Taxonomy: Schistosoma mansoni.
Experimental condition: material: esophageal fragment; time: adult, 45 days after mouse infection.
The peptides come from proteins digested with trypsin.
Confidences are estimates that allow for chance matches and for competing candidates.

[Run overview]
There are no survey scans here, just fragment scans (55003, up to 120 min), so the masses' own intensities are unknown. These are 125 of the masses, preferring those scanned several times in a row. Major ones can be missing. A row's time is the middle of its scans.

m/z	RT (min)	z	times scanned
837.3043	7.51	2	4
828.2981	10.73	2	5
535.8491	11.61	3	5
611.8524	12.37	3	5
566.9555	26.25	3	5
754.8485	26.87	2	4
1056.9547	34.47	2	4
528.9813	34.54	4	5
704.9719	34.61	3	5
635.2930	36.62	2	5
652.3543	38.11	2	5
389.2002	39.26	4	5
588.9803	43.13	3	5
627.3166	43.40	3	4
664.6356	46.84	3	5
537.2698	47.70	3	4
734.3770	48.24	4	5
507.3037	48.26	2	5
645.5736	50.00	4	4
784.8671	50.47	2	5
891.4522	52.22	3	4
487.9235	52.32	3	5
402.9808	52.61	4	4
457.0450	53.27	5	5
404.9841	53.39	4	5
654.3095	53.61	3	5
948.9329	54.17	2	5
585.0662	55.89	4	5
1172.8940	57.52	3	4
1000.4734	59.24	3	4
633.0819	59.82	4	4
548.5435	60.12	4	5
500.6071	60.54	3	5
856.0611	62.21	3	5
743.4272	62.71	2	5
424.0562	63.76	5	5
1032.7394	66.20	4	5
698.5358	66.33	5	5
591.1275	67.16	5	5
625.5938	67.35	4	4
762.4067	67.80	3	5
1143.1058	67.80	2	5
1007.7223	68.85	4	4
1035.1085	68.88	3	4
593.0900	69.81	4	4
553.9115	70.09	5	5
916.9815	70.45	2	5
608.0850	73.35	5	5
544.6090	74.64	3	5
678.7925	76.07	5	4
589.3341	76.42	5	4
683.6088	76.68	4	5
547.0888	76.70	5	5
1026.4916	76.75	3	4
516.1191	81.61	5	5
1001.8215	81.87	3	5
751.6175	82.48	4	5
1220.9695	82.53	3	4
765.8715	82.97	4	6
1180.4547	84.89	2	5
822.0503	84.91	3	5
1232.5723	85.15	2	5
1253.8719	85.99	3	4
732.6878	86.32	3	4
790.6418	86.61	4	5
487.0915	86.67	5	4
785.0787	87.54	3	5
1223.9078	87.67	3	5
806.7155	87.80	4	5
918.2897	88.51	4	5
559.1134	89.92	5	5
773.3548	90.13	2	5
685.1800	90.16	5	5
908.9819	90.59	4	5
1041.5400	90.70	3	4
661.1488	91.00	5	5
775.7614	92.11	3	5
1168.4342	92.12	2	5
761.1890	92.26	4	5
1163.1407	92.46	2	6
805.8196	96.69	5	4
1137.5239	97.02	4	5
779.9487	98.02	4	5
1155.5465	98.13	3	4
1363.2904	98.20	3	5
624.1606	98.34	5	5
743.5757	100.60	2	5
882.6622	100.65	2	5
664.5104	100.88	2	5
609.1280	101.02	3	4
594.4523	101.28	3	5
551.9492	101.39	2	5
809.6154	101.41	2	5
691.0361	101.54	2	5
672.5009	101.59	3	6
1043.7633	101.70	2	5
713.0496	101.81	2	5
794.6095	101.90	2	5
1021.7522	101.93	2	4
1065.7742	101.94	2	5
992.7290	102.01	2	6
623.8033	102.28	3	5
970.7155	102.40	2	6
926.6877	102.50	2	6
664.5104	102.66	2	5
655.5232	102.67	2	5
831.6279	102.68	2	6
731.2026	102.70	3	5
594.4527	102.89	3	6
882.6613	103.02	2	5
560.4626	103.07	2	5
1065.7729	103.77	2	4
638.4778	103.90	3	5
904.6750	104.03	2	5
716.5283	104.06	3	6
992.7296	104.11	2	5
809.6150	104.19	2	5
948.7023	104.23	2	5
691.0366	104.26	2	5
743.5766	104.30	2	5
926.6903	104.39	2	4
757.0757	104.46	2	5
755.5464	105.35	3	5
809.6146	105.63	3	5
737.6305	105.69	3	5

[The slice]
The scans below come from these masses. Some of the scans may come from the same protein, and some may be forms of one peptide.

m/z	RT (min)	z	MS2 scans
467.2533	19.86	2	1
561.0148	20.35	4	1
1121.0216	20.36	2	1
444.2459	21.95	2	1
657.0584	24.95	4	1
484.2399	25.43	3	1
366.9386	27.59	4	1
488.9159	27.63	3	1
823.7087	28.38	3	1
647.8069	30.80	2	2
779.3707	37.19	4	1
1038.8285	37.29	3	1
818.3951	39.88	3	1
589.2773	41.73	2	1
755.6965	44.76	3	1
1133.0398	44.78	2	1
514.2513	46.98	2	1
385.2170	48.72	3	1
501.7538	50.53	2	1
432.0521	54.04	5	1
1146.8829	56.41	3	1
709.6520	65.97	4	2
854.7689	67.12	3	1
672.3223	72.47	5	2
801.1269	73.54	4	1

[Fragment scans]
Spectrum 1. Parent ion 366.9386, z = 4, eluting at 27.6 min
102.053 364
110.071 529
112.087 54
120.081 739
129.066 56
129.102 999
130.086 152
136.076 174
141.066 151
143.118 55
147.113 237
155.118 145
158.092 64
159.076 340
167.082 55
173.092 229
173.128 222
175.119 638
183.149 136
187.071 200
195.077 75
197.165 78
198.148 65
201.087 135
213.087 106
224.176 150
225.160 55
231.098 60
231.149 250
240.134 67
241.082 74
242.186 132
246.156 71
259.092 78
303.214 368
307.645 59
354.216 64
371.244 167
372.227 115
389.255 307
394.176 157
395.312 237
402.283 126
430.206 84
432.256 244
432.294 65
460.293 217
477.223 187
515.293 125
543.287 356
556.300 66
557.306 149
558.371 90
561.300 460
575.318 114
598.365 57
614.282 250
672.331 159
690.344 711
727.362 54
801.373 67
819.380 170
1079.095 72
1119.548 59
Leading candidate: KLFADAEEEEKR (99%)
Protein: Vesicle-fusing ATPase (G4VMW9)
Peaks accounted for: 112.087 imm. R-NH3 | 120.081 imm. F | 158.092 y1-NH3 | 159.076 int AD-CO | 173.092 int AE-CO | 175.119 y1 | 187.071 int AD | 201.087 int AE | 224.176 b2-H2O | 225.160 b2-NH3 | 231.098 int EE-CO | 241.082 int EE-H2O | 242.186 b2 | 259.092 int EE | 303.214 y2 | 371.244 b3-H2O | 372.227 b3-NH3 | 389.255 b3 | 432.256 y3 | 432.294 a4 | 460.293 b4 | 543.287 y4-H2O | 557.306 b5-H2O | 561.300 y4 | 575.318 b5 | 672.331 y5-H2O | 690.344 y5 | 801.373 y6-H2O | 819.380 y6
Likely also present: TRDGLTPLHC(cam)AAR [z=4] - 246.156 y2 | 430.206 b4 | 477.223 y4 | 614.282 y5 | 727.362 y6

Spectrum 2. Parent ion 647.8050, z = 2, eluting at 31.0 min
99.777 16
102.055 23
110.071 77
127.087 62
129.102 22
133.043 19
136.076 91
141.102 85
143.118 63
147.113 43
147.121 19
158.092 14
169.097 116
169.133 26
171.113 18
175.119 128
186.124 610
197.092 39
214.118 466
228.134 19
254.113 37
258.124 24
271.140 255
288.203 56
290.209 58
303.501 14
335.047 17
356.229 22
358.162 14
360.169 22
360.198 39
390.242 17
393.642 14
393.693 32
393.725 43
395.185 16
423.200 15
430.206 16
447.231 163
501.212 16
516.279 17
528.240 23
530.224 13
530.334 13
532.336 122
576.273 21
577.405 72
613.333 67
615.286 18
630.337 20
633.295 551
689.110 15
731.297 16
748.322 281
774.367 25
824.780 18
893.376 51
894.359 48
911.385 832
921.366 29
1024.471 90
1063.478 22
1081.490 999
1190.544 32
Leading candidate: NVGIYDGESGQR (99%)
Protein: HTH La-type RNA-binding domain-containing protein (A0A3Q0KF80)
Peaks accounted for: 102.055 imm. E | 136.076 imm. Y | 143.118 int GI-CO | 158.092 y1-NH3 | 171.113 int GI | 175.119 y1 | 186.124 a2 | 197.092 b2-NH3 | 214.118 b2 | 254.113 b3-NH3 | 271.140 b3 | 360.198 y3 | 430.206 y4-NH3 | 447.231 y4 | 576.273 y5 | 615.286 y6-H2O | 633.295 y6 | 731.297 y7-NH3 | 748.322 y7 | 893.376 y8-H2O | 894.359 y8-NH3 | 911.385 y8 | 1024.471 y9 | 1063.478 y10-H2O | 1081.490 y10

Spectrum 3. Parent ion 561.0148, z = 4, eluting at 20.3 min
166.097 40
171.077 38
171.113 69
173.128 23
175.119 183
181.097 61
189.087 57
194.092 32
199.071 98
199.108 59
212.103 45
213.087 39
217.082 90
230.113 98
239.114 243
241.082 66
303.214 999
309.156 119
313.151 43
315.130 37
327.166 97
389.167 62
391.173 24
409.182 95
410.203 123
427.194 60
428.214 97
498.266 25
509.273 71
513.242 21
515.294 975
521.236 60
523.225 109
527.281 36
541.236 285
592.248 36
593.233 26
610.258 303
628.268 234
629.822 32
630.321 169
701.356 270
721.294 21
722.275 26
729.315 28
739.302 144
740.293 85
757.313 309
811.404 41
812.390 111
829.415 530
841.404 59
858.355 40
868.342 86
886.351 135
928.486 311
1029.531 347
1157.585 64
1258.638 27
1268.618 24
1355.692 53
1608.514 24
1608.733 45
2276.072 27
Leading candidate: HTSTNSEEPTQTVQADPDKR (99%)
Protein: HTH La-type RNA-binding domain-containing protein (A0A3Q0KF80)
Peaks accounted for: 171.077 int TS-H2O | 171.113 int PT-CO | 175.119 y1 | 181.097 int PT-H2O | 189.087 int TS | 199.071 int SE-H2O | 199.108 int PT | 212.103 int TQ-H2O | 213.087 int DP | 217.082 int SE | 230.113 int TQ | 239.114 b2 | 303.214 y2 | 309.156 int PTQ-H2O | 315.130 int QAD | 327.166 int PTQ | 409.182 b4-H2O | 427.194 b4 | 428.214 int PTQT | 498.266 y4-NH3 | 513.242 a5 | 515.294 y4 | 523.225 b5-H2O | 527.281 int PTQTV | 541.236 b5 | 610.258 b6-H2O | 628.268 b6 | 629.822 y11++ | 630.321 y5 | 701.356 y6 | 729.315 a7 | 739.302 b7-H2O | 757.313 b7 | 811.404 y7-H2O | 812.390 y7-NH3 | 829.415 y7 | 858.355 a8 | 868.342 b8-H2O | 886.351 b8 | 928.486 y8 | 1029.531 y9 | 1157.585 y10 | 1258.638 y11 | 1355.692 y12

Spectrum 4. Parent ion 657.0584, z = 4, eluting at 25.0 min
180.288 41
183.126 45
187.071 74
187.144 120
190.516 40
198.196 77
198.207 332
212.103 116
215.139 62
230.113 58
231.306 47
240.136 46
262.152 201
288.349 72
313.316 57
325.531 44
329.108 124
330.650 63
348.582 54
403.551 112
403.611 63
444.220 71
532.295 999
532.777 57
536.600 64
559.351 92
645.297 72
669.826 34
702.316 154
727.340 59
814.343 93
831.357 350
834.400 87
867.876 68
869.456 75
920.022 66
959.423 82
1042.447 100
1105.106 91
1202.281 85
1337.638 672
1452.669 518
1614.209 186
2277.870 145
Leading candidate: KNNSSNGEQTLDSSGIGSTTN(deam)GSGRR (90%)
Protein: HTH La-type RNA-binding domain-containing protein (A0A3Q0KF80)
Peaks accounted for: 187.071 int GE | 187.144 int TL-CO | 212.103 int QT-H2O | 215.139 int TL | 230.113 int QT | 444.220 b4 | 532.295 y5 | 645.297 b6 | 702.316 b7 | 831.357 b8 | 959.423 b9 | 1042.447 b10-H2O | 1337.638 y14 | 1452.669 y15

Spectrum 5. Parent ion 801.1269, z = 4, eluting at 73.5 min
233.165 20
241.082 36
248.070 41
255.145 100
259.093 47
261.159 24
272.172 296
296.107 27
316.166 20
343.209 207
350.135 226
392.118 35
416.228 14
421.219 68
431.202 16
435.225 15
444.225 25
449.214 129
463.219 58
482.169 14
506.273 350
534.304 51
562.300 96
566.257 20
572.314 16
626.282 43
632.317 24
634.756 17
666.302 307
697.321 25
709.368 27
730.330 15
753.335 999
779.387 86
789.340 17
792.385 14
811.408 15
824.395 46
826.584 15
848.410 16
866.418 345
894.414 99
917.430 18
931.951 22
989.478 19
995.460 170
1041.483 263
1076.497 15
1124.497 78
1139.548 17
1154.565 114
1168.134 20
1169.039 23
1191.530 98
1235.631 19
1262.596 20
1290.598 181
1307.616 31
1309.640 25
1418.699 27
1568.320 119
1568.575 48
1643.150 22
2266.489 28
Leading candidate: SDFLYALEHDVKPAFGASEEELSC(cam)YAPR (99%)
Protein: Vesicle-fusing ATPase (G4VMW9)
Peaks accounted for: 233.165 int FL-CO | 241.082 int EE-H2O | 248.070 int SC(cam) | 255.145 y2-NH3 | 259.093 int EE | 261.159 int FL | 272.172 y2 | 316.166 int PAF | 343.209 y3 | 350.135 b3 | 435.225 a4 | 444.225 int PAFGA | 463.219 b4 | 482.169 int SC(cam)YA | 506.273 y4 | 626.282 b5 | 666.302 y5 | 697.321 b6 | 753.335 y6 | 792.385 b7-H2O | 848.410 y7-H2O | 866.418 y7 | 995.460 y8 | 1076.497 b9 | 1124.497 y9 | 1191.530 b10 | 1290.598 b11 | 1418.699 b12

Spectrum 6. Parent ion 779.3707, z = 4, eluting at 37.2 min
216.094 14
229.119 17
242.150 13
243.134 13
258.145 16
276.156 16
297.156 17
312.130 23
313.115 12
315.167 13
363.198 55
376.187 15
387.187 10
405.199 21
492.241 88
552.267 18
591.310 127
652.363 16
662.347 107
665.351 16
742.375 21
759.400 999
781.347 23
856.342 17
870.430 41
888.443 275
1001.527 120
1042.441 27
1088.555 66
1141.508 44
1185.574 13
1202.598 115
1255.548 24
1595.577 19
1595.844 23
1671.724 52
Leading candidate: TSDETKHNEVNTNSNLQNSLEPAVESTR (90%)
Protein: HTH La-type RNA-binding domain-containing protein (A0A3Q0KF80)
Peaks accounted for: 229.119 int EV | 242.150 int LQ | 243.134 int LE | 297.156 int VNT-H2O | 315.167 int VNT | 363.198 y3 | 387.187 int AVES | 492.241 y4 | 591.310 y5 | 662.347 y6 | 742.375 y7-NH3 | 759.400 y7 | 781.347 b7-H2O | 870.430 y8-H2O | 888.443 y8 | 1001.527 y9 | 1042.441 b9 | 1088.555 y10 | 1141.508 b10 | 1185.574 y11-NH3 | 1202.598 y11 | 1255.548 b11 | 1671.724 b15

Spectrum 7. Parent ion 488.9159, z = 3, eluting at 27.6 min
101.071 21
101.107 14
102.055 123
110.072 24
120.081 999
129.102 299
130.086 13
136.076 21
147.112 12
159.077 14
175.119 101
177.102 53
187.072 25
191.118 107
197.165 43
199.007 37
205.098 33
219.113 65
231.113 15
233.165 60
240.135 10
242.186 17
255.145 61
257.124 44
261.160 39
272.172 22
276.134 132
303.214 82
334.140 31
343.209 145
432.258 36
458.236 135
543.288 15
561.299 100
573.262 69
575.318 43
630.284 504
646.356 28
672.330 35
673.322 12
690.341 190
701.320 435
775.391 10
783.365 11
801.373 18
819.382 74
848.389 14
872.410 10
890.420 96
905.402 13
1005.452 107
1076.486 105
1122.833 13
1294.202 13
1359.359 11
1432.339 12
The same neutral mass as scan 1, in a different charge state and at about the same time. Shared peaks include scan 1's b2, b5, y1, y2, y3, y4, y5 and y6.
Leading candidate: KLFADAEEEEKR (99%)
Protein: Vesicle-fusing ATPase (G4VMW9)
Peaks accounted for: 101.107 a1 | 102.055 imm. E | 120.081 imm. F | 159.077 int AD-CO | 175.119 y1 | 187.072 int AD | 191.118 int FA-CO | 219.113 int FA | 233.165 int LF-CO | 242.186 b2 | 261.160 int LF | 303.214 y2 | 334.140 int FAD | 432.258 y3 | 543.288 y4-H2O | 561.299 y4 | 575.318 b5 | 646.356 b6 | 672.330 y5-H2O | 673.322 y5-NH3 | 690.341 y5 | 775.391 b7 | 801.373 y6-H2O | 819.382 y6 | 872.410 y7-H2O | 890.420 y7 | 1005.452 y8 | 1076.486 y9

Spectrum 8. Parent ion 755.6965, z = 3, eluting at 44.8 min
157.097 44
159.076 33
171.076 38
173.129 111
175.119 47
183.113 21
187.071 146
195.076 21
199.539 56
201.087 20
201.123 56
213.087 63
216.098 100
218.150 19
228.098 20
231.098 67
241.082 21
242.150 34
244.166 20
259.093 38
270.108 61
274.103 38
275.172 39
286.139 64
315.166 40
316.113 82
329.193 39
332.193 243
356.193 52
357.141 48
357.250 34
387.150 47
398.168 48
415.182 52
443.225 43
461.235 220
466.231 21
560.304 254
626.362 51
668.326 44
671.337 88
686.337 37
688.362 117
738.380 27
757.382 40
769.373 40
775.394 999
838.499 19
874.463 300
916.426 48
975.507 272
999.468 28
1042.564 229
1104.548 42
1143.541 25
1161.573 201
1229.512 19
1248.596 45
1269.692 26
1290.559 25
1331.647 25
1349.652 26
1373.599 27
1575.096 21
Leading candidate: VGEEASLTETSGETVSQVEGGAK (99%)
Protein: HTH La-type RNA-binding domain-containing protein (A0A3Q0KF80)
Peaks accounted for: 157.097 b2 | 159.076 int AS | 187.071 int GE | 201.087 int EA | 201.123 y2-NH3 | 213.087 int TE-H2O | 216.098 int SQ | 218.150 y2 | 231.098 int TE | 241.082 int EE-H2O | 259.093 int EE | 274.103 int SGE | 275.172 y3 | 286.139 b3 | 315.166 y4-NH3 | 316.113 int GEE | 332.193 y4 | 387.150 int GEEA | 415.182 b4 | 443.225 y5-H2O | 461.235 y5 | 560.304 y6 | 668.326 b7-H2O | 671.337 y7-NH3 | 686.337 b7 | 688.362 y7 | 757.382 y8-H2O | 769.373 b8-H2O | 775.394 y8 | 874.463 y9 | 916.426 b9 | 975.507 y10 | 999.468 b10-H2O | 1104.548 y11 | 1161.573 y12 | 1248.596 y13 | 1290.559 b13 | 1331.647 y14-H2O | 1349.652 y14 | 1373.599 b14-H2O

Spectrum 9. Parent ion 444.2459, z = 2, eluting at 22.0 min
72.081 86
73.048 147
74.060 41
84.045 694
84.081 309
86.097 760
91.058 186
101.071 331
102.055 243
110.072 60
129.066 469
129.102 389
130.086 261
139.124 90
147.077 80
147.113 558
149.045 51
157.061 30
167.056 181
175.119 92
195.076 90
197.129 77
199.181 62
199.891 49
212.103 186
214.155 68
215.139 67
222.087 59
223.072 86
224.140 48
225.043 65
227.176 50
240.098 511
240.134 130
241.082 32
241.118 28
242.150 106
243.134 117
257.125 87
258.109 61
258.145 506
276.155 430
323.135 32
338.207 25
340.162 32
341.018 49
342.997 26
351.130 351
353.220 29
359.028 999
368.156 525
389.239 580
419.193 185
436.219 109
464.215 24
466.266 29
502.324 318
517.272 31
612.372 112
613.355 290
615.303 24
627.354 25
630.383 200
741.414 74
Leading candidate: EQQIIEK (99%)
Protein: Vesicle-fusing ATPase (G4VMW9)
Peaks accounted for: 84.045 imm. E-H2O | 84.081 imm. K-NH3 | 86.097 imm. L/I | 101.071 imm. Q | 102.055 a1 | 129.102 y1-H2O | 130.086 y1-NH3 | 147.113 y1 | 199.181 int II-CO | 214.155 int QI-CO | 215.139 int IE-CO | 227.176 int II | 240.098 b2-H2O | 241.082 b2-NH3 | 242.150 int QI | 243.134 int IE | 257.125 int QQ | 258.109 b2 | 258.145 y2-H2O | 276.155 y2 | 368.156 b3-H2O | 389.239 y3 | 502.324 y4 | 612.372 y5-H2O | 613.355 y5-NH3 | 630.383 y5 | 741.414 y6-NH3

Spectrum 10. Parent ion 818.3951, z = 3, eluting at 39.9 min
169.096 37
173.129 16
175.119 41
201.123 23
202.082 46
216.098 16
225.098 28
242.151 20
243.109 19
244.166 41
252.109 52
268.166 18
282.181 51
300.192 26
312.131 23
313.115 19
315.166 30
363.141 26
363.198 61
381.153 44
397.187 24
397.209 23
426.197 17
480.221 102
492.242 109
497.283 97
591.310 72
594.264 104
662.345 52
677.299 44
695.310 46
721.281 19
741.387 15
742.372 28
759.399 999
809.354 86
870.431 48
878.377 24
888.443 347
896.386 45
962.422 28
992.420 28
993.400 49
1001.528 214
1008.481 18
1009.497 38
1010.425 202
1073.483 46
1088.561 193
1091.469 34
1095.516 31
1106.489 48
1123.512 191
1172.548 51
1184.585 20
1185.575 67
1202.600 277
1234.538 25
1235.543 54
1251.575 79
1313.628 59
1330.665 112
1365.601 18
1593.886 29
Compared with scan 6, this peptide measures about 661.29 Da lighter. The peaks in common include that scan's y4, y5, y6, y7, y8, y9, y10 and y11. Shifted by that mass: that scan's b9 to 381.153 (b3 here), b10 to 480.221 (b4 here), b11 to 594.264 (b5 here), b15 to 1010.425 (b9 here).
Leading candidate: HNEVNTNSNLQNSLEPAVESTR (99%)
Protein: HTH La-type RNA-binding domain-containing protein (A0A3Q0KF80)
Peaks accounted for: 169.096 int PA | 173.129 int SL-CO | 175.119 y1 | 201.123 int SL | 202.082 int NS | 216.098 int NT | 242.151 int LQ | 243.109 int QN | 252.109 b2 | 268.166 int PAV | 315.166 int VNT | 363.141 b3-H2O | 363.198 y3 | 381.153 b3 | 397.209 int EPAV | 480.221 b4 | 492.242 y4 | 591.310 y5 | 594.264 b5 | 662.345 y6 | 677.299 b6-H2O | 695.310 b6 | 741.387 y7-H2O | 742.372 y7-NH3 | 759.399 y7 | 809.354 b7 | 870.431 y8-H2O | 878.377 b8-H2O | 888.443 y8 | 896.386 b8 | 992.420 b9-H2O | 993.400 b9-NH3 | 1001.528 y9 | 1010.425 b9 | 1088.561 y10 | 1095.516 a10 | 1106.489 b10-NH3 | 1123.512 b10 | 1184.585 y11-H2O | 1185.575 y11-NH3 | 1202.600 y11 | 1234.538 b11-NH3 | 1251.575 b11 | 1313.628 y12-NH3 | 1330.665 y12
Likely also present: VSLVYGQM(ox)NEPPGAR [z=2] - 300.192 b3 | 497.283 y5 | 1008.481 b9 | 1235.543 y11

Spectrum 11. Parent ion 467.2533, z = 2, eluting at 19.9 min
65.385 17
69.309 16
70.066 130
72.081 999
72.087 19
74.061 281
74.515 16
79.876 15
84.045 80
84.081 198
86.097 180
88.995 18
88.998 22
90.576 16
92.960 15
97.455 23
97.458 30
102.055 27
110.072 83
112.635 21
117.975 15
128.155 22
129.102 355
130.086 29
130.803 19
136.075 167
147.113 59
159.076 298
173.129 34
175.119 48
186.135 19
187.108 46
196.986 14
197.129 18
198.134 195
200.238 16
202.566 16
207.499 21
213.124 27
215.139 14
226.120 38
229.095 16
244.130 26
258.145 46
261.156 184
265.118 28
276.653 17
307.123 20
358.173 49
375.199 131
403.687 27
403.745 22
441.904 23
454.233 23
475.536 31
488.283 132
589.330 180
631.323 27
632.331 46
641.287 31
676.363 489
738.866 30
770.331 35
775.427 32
Leading candidate: TGVSTLNNK (99%)
Protein: HTH La-type RNA-binding domain-containing protein (A0A3Q0KF80)
Peaks accounted for: 72.081 imm. V | 74.061 a1 | 84.081 imm. K-NH3 | 86.097 imm. L/I | 129.102 y1-H2O | 130.086 y1-NH3 | 147.113 y1 | 159.076 b2 | 187.108 int VS | 197.129 int TL-H2O | 215.139 int TL | 229.095 int NN | 244.130 y2-NH3 | 258.145 b3 | 261.156 y2 | 358.173 y3-NH3 | 375.199 y3 | 488.283 y4 | 589.330 y5 | 676.363 y6 | 775.427 y7

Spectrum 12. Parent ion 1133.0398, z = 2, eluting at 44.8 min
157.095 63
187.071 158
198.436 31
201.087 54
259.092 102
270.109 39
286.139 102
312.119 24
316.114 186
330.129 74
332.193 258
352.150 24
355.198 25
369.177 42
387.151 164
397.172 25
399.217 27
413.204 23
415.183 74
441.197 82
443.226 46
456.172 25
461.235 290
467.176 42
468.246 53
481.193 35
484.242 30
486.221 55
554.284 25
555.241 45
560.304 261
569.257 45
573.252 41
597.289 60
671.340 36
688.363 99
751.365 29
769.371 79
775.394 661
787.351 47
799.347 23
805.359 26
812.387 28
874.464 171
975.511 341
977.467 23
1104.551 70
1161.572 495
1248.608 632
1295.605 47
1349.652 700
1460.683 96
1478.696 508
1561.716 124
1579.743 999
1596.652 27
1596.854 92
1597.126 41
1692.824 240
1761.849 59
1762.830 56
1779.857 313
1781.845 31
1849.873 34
Same neutral mass as scan 8, in a different charge state and at about the same time. Shared peaks include that scan's y7, y8, y9, y10, y11, y12, y13 and y14.
Leading candidate: VGEEASLTETSGETVSQVEGGAK (99%)
Protein: HTH La-type RNA-binding domain-containing protein (A0A3Q0KF80)
Peaks accounted for: 157.095 b2 | 187.071 int GE | 201.087 int EA | 259.092 int EE | 286.139 b3 | 312.119 int EEA-H2O | 316.114 int GEE | 330.129 int EEA | 332.193 y4 | 387.151 int GEEA | 397.172 b4-H2O | 415.183 b4 | 443.226 y5-H2O | 461.235 y5 | 486.221 b5 | 555.241 b6-H2O | 560.304 y6 | 573.252 b6 | 671.340 y7-NH3 | 688.363 y7 | 769.371 b8-H2O | 775.394 y8 | 874.464 y9 | 975.511 y10 | 1104.551 y11 | 1161.572 y12 | 1248.608 y13 | 1349.652 y14 | 1460.683 y15-H2O | 1478.696 y15 | 1579.743 y16 | 1692.824 y17 | 1761.849 y18-H2O | 1762.830 y18-NH3 | 1779.857 y18

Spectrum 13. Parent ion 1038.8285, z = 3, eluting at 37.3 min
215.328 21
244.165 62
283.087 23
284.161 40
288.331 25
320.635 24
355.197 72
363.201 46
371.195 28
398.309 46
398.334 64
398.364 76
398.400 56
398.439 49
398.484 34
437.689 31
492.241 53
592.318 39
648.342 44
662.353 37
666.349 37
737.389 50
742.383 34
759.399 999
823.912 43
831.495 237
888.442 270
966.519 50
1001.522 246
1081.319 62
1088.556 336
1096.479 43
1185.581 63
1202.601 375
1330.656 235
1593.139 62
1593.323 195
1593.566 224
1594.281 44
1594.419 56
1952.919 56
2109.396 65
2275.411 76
The same neutral mass as scan 6, at another charge and at about the same time. The peaks in common include scan 6's y3, y4, y6, y7, y8, y9, y10 and y11.
Leading candidate: TSDETKHNEVNTNSNLQNSLEPAVESTR (90%)
Protein: HTH La-type RNA-binding domain-containing protein (A0A3Q0KF80)
Peaks accounted for: 363.201 y3 | 371.195 y7-H2O++ | 492.241 y4 | 662.353 y6 | 759.399 y7 | 888.442 y8 | 1001.522 y9 | 1088.556 y10 | 1185.581 y11-NH3 | 1202.601 y11 | 1330.656 y12

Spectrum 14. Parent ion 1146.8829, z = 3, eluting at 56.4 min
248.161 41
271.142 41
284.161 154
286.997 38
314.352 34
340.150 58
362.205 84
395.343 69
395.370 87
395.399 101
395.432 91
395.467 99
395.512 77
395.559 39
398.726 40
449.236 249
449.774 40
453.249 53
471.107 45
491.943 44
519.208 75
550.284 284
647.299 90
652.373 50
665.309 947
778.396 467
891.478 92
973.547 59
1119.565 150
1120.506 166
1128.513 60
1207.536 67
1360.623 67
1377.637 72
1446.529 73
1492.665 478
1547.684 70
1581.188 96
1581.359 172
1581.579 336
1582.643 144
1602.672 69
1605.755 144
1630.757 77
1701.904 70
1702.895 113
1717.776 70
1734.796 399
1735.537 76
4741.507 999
Leading candidate: TTVSSQDTSNVSGGVNGIEIDEENNLIDTSNTK (90%)
Protein: HTH La-type RNA-binding domain-containing protein (A0A3Q0KF80)
Peaks accounted for: 248.161 y2 | 271.142 int GVN | 284.161 b3-H2O | 362.205 y3 | 449.236 y4 | 550.284 y5 | 647.299 y6-H2O | 665.309 y6 | 778.396 y7 | 891.478 y8 | 1119.565 y10 | 1120.506 b11 | 1207.536 b12 | 1360.623 y26++ | 1377.637 y12 | 1492.665 y13 | 1605.755 y14 | 1717.776 y15-NH3 | 1734.796 y15

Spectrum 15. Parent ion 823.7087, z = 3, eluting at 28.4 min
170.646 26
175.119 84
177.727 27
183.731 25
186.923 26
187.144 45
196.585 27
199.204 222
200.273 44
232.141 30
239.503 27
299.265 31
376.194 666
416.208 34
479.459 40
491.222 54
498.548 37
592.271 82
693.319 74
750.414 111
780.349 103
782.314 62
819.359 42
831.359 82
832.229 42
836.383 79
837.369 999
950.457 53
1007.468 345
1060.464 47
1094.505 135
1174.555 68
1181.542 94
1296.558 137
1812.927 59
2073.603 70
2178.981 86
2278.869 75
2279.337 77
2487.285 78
Against scan 4, the neutral mass is about 156.10 Da lighter. The peaks in common include that scan's b8. Shifted by that mass: that scan's y5 to 376.194 (y4 here), y14 to 1181.542 (y13 here), y15 to 1296.558 (y14 here).
Leading candidate: KNNSSNGEQTLDSSGIGSTTN(deam)GSGR (99%)
Protein: HTH La-type RNA-binding domain-containing protein (A0A3Q0KF80)
Peaks accounted for: 175.119 y1 | 232.141 y2 | 376.194 y4 | 491.222 y5 | 592.271 y6 | 693.319 y7 | 780.349 y8 | 819.359 y9-H2O | 831.359 b8 | 836.383 b17-H2O++ | 837.369 y9 | 950.457 y10 | 1007.468 y11 | 1060.464 b10 | 1094.505 y12 | 1181.542 y13 | 1296.558 y14

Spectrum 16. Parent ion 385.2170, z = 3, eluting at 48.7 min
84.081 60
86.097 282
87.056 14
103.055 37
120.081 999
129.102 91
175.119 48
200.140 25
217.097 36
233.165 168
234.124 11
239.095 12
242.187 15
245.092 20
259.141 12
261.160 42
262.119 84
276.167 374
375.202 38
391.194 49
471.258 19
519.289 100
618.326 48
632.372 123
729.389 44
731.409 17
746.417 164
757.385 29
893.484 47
Leading candidate: FLFNLKDTR (99%)
Protein: HTH La-type RNA-binding domain-containing protein (A0A3Q0KF80)
Peaks accounted for: 84.081 imm. K-NH3 | 86.097 imm. L/I | 87.056 imm. N | 120.081 imm. F | 175.119 y1 | 233.165 a2 | 234.124 int FN-CO | 242.187 int LK | 259.141 y2-NH3 | 261.160 b2 | 262.119 int FN | 276.167 y2 | 375.202 int LFN | 391.194 y3 | 471.258 int NLKD | 519.289 y4 | 618.326 b5-NH3 | 632.372 y5 | 729.389 y6-NH3 | 746.417 y6 | 893.484 y7

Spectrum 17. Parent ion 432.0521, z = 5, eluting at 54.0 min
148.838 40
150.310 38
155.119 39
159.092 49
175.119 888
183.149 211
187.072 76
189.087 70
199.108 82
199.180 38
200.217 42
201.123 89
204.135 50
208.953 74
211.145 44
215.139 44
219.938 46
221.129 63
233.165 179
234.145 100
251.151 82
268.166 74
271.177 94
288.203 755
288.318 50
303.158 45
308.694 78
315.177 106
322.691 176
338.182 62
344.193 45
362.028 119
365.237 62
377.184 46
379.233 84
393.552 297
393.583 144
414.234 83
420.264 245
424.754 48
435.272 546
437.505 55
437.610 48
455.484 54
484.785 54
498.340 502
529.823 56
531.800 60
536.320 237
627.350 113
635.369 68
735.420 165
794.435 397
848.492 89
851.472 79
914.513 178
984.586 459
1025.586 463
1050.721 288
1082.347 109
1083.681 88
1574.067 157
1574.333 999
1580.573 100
Leading candidate: RRPPHILNFGEANRPLLR (99%)
Protein: HTH La-type RNA-binding domain-containing protein (A0A3Q0KF80)
Peaks accounted for: 175.119 y1 | 271.177 y2-NH3 | 288.203 y2 | 322.691 b5++ | 379.233 b6++ | 420.264 y7++ | 484.785 y8++ | 498.340 y4 | 627.350 b5-NH3 | 984.586 b8 | 1025.586 y9

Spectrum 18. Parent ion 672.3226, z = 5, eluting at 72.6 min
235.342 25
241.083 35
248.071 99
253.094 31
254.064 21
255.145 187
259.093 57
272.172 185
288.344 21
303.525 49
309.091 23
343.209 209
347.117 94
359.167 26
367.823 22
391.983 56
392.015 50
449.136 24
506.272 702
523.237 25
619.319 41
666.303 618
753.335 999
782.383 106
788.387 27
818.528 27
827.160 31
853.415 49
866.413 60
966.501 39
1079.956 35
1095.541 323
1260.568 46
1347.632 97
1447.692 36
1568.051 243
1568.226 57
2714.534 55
Relative to scan 5, the neutral mass is about 156.10 Da heavier. Shared peaks include that scan's y2, y3, y4, y5, y6 and y7. Moved by the same mass: that scan's b4 to 619.319 (b5 here), b5 to 782.383 (b6 here), b6 to 853.415 (b7 here), b10 to 1347.632 (b11 here).
Leading candidate: RSDFLYALEHDVKPAFGASEEELSC(cam)YAPR (99%)
Protein: Vesicle-fusing ATPase (G4VMW9)
Peaks accounted for: 241.083 int EE-H2O | 248.071 int SC(cam) | 253.094 int HD | 255.145 y2-NH3 | 259.093 int EE | 272.172 y2 | 343.209 y3 | 359.167 b3 | 506.272 y4 | 619.319 b5 | 666.303 y5 | 753.335 y6 | 782.383 b6 | 788.387 b21+++ | 853.415 b7 | 866.413 y7 | 966.501 b8 | 1095.541 b9 | 1347.632 b11

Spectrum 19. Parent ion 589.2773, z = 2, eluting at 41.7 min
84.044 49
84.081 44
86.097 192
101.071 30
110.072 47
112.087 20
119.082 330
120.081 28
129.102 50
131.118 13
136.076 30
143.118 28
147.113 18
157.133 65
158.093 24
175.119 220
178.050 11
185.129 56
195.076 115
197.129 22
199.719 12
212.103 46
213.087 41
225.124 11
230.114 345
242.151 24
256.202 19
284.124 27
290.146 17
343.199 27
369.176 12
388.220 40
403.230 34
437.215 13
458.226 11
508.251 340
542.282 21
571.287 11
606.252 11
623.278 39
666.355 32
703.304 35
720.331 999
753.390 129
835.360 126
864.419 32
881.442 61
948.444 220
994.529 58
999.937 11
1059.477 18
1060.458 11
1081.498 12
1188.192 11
Leading candidate: TQLDPDAFDR (99%)
Protein: Vesicle-fusing ATPase (G4VMW9)
Peaks accounted for: 84.044 imm. Q-NH3 | 86.097 imm. L/I | 101.071 imm. Q | 112.087 imm. R-NH3 | 120.081 imm. F | 158.093 y1-NH3 | 175.119 y1 | 212.103 b2-H2O | 213.087 b2-NH3 | 230.114 b2 | 242.151 int QL | 284.124 int PDA | 290.146 y2 | 343.199 b3 | 437.215 y3 | 458.226 b4 | 508.251 y4 | 606.252 y5-NH3 | 623.278 y5 | 703.304 y6-NH3 | 720.331 y6 | 835.360 y7 | 948.444 y8 | 1059.477 y9-NH3

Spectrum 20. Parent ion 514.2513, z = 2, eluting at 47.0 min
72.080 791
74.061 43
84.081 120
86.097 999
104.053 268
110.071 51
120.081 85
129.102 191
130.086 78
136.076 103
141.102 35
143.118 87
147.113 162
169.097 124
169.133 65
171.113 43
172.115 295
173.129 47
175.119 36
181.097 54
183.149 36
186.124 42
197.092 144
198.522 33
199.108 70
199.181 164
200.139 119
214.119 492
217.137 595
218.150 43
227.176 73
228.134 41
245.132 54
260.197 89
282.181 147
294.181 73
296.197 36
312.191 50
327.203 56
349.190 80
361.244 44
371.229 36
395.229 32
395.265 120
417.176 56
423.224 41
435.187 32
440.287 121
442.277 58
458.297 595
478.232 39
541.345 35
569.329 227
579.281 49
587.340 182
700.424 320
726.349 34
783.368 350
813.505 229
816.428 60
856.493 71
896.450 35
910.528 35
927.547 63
Leading candidate: MIGFTEMAK (99%)
Protein: Vesicle-fusing ATPase (G4VMW9)
Peaks accounted for: 74.061 imm. T | 84.081 imm. K-NH3 | 86.097 imm. L/I | 104.053 imm. M | 120.081 imm. F | 129.102 y1-H2O | 130.086 y1-NH3 | 147.113 y1 | 200.139 y2-H2O | 217.137 a2 | 218.150 y2 | 245.132 b2 | 349.190 y3 | 435.187 int GFTE | 478.232 y4 | 579.281 y5 | 726.349 y6 | 783.368 y7 | 896.450 y8
Likely also present: VNLLEPTIK [z=2] - 214.119 b2 | 260.197 y2 | 327.203 b3 | 361.244 y3 | 440.287 b4 | 458.297 y4 | 569.329 b5 | 587.340 y5 | 700.424 y6 | 813.505 y7 | 927.547 y8

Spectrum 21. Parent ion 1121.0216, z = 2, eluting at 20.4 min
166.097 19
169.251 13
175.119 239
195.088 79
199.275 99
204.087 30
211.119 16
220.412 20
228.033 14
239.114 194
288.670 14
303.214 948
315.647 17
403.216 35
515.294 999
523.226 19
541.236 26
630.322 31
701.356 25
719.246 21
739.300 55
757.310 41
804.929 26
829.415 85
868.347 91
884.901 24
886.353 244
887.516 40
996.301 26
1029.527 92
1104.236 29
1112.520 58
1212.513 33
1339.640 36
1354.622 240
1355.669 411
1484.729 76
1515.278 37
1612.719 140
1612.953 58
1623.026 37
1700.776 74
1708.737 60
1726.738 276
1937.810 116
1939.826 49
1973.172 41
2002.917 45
The same neutral mass as scan 3, at another charge and at about the same time. Shared peaks include that scan's b8, y1, y2, y4, y5, y6, y7 and y9.
Leading candidate: HTSTNSEEPTQTVQADPDKR (99%)
Protein: HTH La-type RNA-binding domain-containing protein (A0A3Q0KF80)
Peaks accounted for: 175.119 y1 | 211.119 a2 | 239.114 b2 | 303.214 y2 | 515.294 y4 | 523.226 b5-H2O | 541.236 b5 | 630.322 y5 | 701.356 y6 | 739.300 b7-H2O | 757.310 b7 | 829.415 y7 | 868.347 b8-H2O | 886.353 b8 | 1029.527 y9 | 1212.513 b11 | 1484.729 y13 | 1708.737 b16-H2O | 1726.738 b16 | 2002.917 y18

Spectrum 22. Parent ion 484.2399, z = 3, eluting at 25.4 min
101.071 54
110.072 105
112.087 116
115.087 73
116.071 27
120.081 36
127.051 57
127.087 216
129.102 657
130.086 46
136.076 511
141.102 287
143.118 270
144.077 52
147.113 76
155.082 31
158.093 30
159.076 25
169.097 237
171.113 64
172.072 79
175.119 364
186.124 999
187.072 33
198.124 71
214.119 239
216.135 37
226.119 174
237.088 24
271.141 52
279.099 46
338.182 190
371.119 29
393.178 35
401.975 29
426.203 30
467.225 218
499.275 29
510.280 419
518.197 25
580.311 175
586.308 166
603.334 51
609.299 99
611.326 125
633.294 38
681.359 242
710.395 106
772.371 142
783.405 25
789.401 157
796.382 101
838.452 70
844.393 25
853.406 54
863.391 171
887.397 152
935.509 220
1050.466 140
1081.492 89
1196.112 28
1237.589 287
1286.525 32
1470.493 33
Compared with scan 2, this peptide measures about 156.10 Da heavier. Recurring here: that scan's b2, b3 and y1. Moved by the same mass: that scan's y4 to 603.334 (y5 here), y6 to 789.401 (y7 here), y10 to 1237.589 (y11 here).
Leading candidate: NVGIYDGESGQRR (90%)
Protein: HTH La-type RNA-binding domain-containing protein (A0A3Q0KF80)
Peaks accounted for: 101.071 imm. Q | 112.087 imm. R-NH3 | 136.076 imm. Y | 158.093 y1-NH3 | 175.119 y1 | 186.124 a2 | 214.119 b2 | 271.141 b3 | 499.275 y4-NH3 | 586.308 y5-NH3 | 603.334 y5 | 772.371 y7-NH3 | 789.401 y7 | 887.397 y8-NH3 | 1050.466 y9-NH3 | 1237.589 y11
Likely also present: NGDTIEYR [z=2] - 172.072 b2 | 338.182 y2 | 467.225 y3 | 580.311 y4 | 681.359 y5 | 796.382 y6 | 853.406 y7

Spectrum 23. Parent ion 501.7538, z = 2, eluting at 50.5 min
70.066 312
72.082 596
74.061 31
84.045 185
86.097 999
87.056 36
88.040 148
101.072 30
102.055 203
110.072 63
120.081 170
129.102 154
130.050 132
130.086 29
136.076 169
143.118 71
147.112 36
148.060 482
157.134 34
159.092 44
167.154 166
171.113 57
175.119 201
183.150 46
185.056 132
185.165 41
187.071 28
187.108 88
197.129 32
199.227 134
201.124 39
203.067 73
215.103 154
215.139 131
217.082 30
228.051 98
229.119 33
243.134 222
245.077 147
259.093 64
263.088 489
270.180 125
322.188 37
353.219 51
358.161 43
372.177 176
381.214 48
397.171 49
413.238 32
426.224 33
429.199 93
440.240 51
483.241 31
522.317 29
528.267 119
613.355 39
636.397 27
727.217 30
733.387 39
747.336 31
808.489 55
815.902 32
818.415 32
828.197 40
Leading candidate: LEEVGIVDE (98%)
Protein: Vesicle-fusing ATPase (G4VMW9)
Peaks accounted for: 72.082 imm. V | 84.045 imm. E-H2O | 86.097 imm. L/I | 88.040 imm. D | 102.055 imm. E | 130.050 y1-H2O | 143.118 int GI-CO | 148.060 y1 | 171.113 int GI | 187.108 int VD-CO | 201.124 int EV-CO | 215.103 int VD | 215.139 a2 | 229.119 int EV | 243.134 b2 | 245.077 y2-H2O | 259.093 int EE | 263.088 y2 | 270.180 int VGI | 358.161 int EEV | 372.177 b3 | 528.267 b5

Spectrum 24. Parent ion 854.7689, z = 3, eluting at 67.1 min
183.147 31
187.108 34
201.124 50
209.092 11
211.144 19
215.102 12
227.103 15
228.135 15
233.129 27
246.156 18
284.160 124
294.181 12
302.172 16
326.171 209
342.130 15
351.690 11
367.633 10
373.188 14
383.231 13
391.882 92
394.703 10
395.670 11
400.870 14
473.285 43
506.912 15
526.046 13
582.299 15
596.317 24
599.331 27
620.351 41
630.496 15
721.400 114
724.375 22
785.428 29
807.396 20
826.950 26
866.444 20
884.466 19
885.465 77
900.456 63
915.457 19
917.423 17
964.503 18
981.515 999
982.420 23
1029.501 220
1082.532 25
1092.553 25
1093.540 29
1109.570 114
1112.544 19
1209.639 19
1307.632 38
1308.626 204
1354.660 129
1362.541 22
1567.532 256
Leading candidate: KWGNISVDEPLDVQPYTFNLAR (99%)
Protein: Vesicle-fusing ATPase (G4VMW9)
Peaks accounted for: 187.108 int SV | 201.124 int IS | 209.092 int EP-H2O | 211.144 int PL | 215.102 int VD | 227.103 int EP | 228.135 int NI | 246.156 y2 | 326.171 int PLD | 342.130 int DEP | 473.285 y4 | 582.299 b5-NH3 | 596.317 y10-NH3++ | 599.331 b5 | 620.351 y5 | 721.400 y6 | 785.428 b7 | 866.444 y7-H2O | 884.466 y7 | 900.456 b8 | 981.515 y8 | 1029.501 b9 | 1092.553 y9-NH3 | 1093.540 b19-H2O++ | 1109.570 y9 | 1354.660 b12

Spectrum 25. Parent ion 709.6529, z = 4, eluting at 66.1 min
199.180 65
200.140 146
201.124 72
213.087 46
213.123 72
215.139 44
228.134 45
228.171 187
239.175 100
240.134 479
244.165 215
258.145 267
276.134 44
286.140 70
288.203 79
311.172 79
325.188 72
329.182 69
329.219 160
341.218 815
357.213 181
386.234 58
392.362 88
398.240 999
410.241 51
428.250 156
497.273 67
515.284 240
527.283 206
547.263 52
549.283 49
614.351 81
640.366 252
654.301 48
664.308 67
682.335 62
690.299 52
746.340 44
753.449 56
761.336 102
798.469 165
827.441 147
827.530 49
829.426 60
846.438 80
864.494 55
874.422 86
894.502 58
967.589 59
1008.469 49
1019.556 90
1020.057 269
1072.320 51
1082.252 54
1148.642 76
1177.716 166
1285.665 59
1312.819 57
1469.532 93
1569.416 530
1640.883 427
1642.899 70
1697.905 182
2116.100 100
Leading candidate: LAVSAVKEPDVETYRPLTLLLEGPPK (90%)
Protein: Vesicle-fusing ATPase (G4VMW9)
Peaks accounted for: 240.134 int AVS-H2O | 244.165 y2 | 258.145 int AVS | 329.182 int AVSA | 341.218 y3 | 357.213 int VKE | 398.240 y4 | 428.250 int AVKE | 527.283 y5 | 640.366 y6 | 753.449 y7 | 798.469 b8 | 967.589 y9 | 1019.556 y18++ | 1177.716 y11

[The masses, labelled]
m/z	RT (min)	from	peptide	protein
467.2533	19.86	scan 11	TGVSTLNNK	HTH La-type RNA-binding domain-containing protein (A0A3Q0KF80)
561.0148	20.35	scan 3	HTSTNSEEPTQTVQADPDKR	HTH La-type RNA-binding domain-containing protein (A0A3Q0KF80)
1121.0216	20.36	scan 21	HTSTNSEEPTQTVQADPDKR	HTH La-type RNA-binding domain-containing protein (A0A3Q0KF80)
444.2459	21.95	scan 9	EQQIIEK	Vesicle-fusing ATPase (G4VMW9)
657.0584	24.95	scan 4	KNNSSNGEQTLDSSGIGSTTN(deam)GSGRR	HTH La-type RNA-binding domain-containing protein (A0A3Q0KF80)
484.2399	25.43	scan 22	NVGIYDGESGQRR	HTH La-type RNA-binding domain-containing protein (A0A3Q0KF80)
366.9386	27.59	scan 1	KLFADAEEEEKR	Vesicle-fusing ATPase (G4VMW9)
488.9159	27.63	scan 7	KLFADAEEEEKR	Vesicle-fusing ATPase (G4VMW9)
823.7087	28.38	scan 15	KNNSSNGEQTLDSSGIGSTTN(deam)GSGR	HTH La-type RNA-binding domain-containing protein (A0A3Q0KF80)
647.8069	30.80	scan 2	NVGIYDGESGQR	HTH La-type RNA-binding domain-containing protein (A0A3Q0KF80)
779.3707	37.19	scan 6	TSDETKHNEVNTNSNLQNSLEPAVESTR	HTH La-type RNA-binding domain-containing protein (A0A3Q0KF80)
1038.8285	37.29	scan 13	TSDETKHNEVNTNSNLQNSLEPAVESTR	HTH La-type RNA-binding domain-containing protein (A0A3Q0KF80)
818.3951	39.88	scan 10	HNEVNTNSNLQNSLEPAVESTR	HTH La-type RNA-binding domain-containing protein (A0A3Q0KF80)
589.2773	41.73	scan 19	TQLDPDAFDR	Vesicle-fusing ATPase (G4VMW9)
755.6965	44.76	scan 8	VGEEASLTETSGETVSQVEGGAK	HTH La-type RNA-binding domain-containing protein (A0A3Q0KF80)
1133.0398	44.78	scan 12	VGEEASLTETSGETVSQVEGGAK	HTH La-type RNA-binding domain-containing protein (A0A3Q0KF80)
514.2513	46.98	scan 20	MIGFTEMAK	Vesicle-fusing ATPase (G4VMW9)
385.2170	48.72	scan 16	FLFNLKDTR	HTH La-type RNA-binding domain-containing protein (A0A3Q0KF80)
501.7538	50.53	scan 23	LEEVGIVDE	Vesicle-fusing ATPase (G4VMW9)
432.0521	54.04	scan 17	RRPPHILNFGEANRPLLR	HTH La-type RNA-binding domain-containing protein (A0A3Q0KF80)
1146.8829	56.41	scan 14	TTVSSQDTSNVSGGVNGIEIDEENNLIDTSNTK	HTH La-type RNA-binding domain-containing protein (A0A3Q0KF80)
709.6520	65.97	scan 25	LAVSAVKEPDVETYRPLTLLLEGPPK	Vesicle-fusing ATPase (G4VMW9)
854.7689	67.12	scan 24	KWGNISVDEPLDVQPYTFNLAR	Vesicle-fusing ATPase (G4VMW9)
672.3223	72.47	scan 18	RSDFLYALEHDVKPAFGASEEELSC(cam)YAPR	Vesicle-fusing ATPase (G4VMW9)
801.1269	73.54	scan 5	SDFLYALEHDVKPAFGASEEELSC(cam)YAPR	Vesicle-fusing ATPase (G4VMW9)

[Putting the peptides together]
- Scans 1, 5, 7, 9, 18, 19, 20, 23, 24 and 25: 9 peptides of Vesicle-fusing ATPase (G4VMW9). These scans cover residues 65-86, 304-315, 463-472, 477-505, 523-548, 575-583, 692-698 and 735-743 of its 743 residues.
- Scans 2, 3, 4, 6, 8, 10, 11, 12, 13, 14, 15, 16, 17, 21 and 22: 12 peptides of HTH La-type RNA-binding domain-containing protein (A0A3Q0KF80). These scans cover residues 16-33, 130-152, 196-215, 226-251, 303-311, 377-409, 422-430, 434-446 and 483-510 of its 519 residues.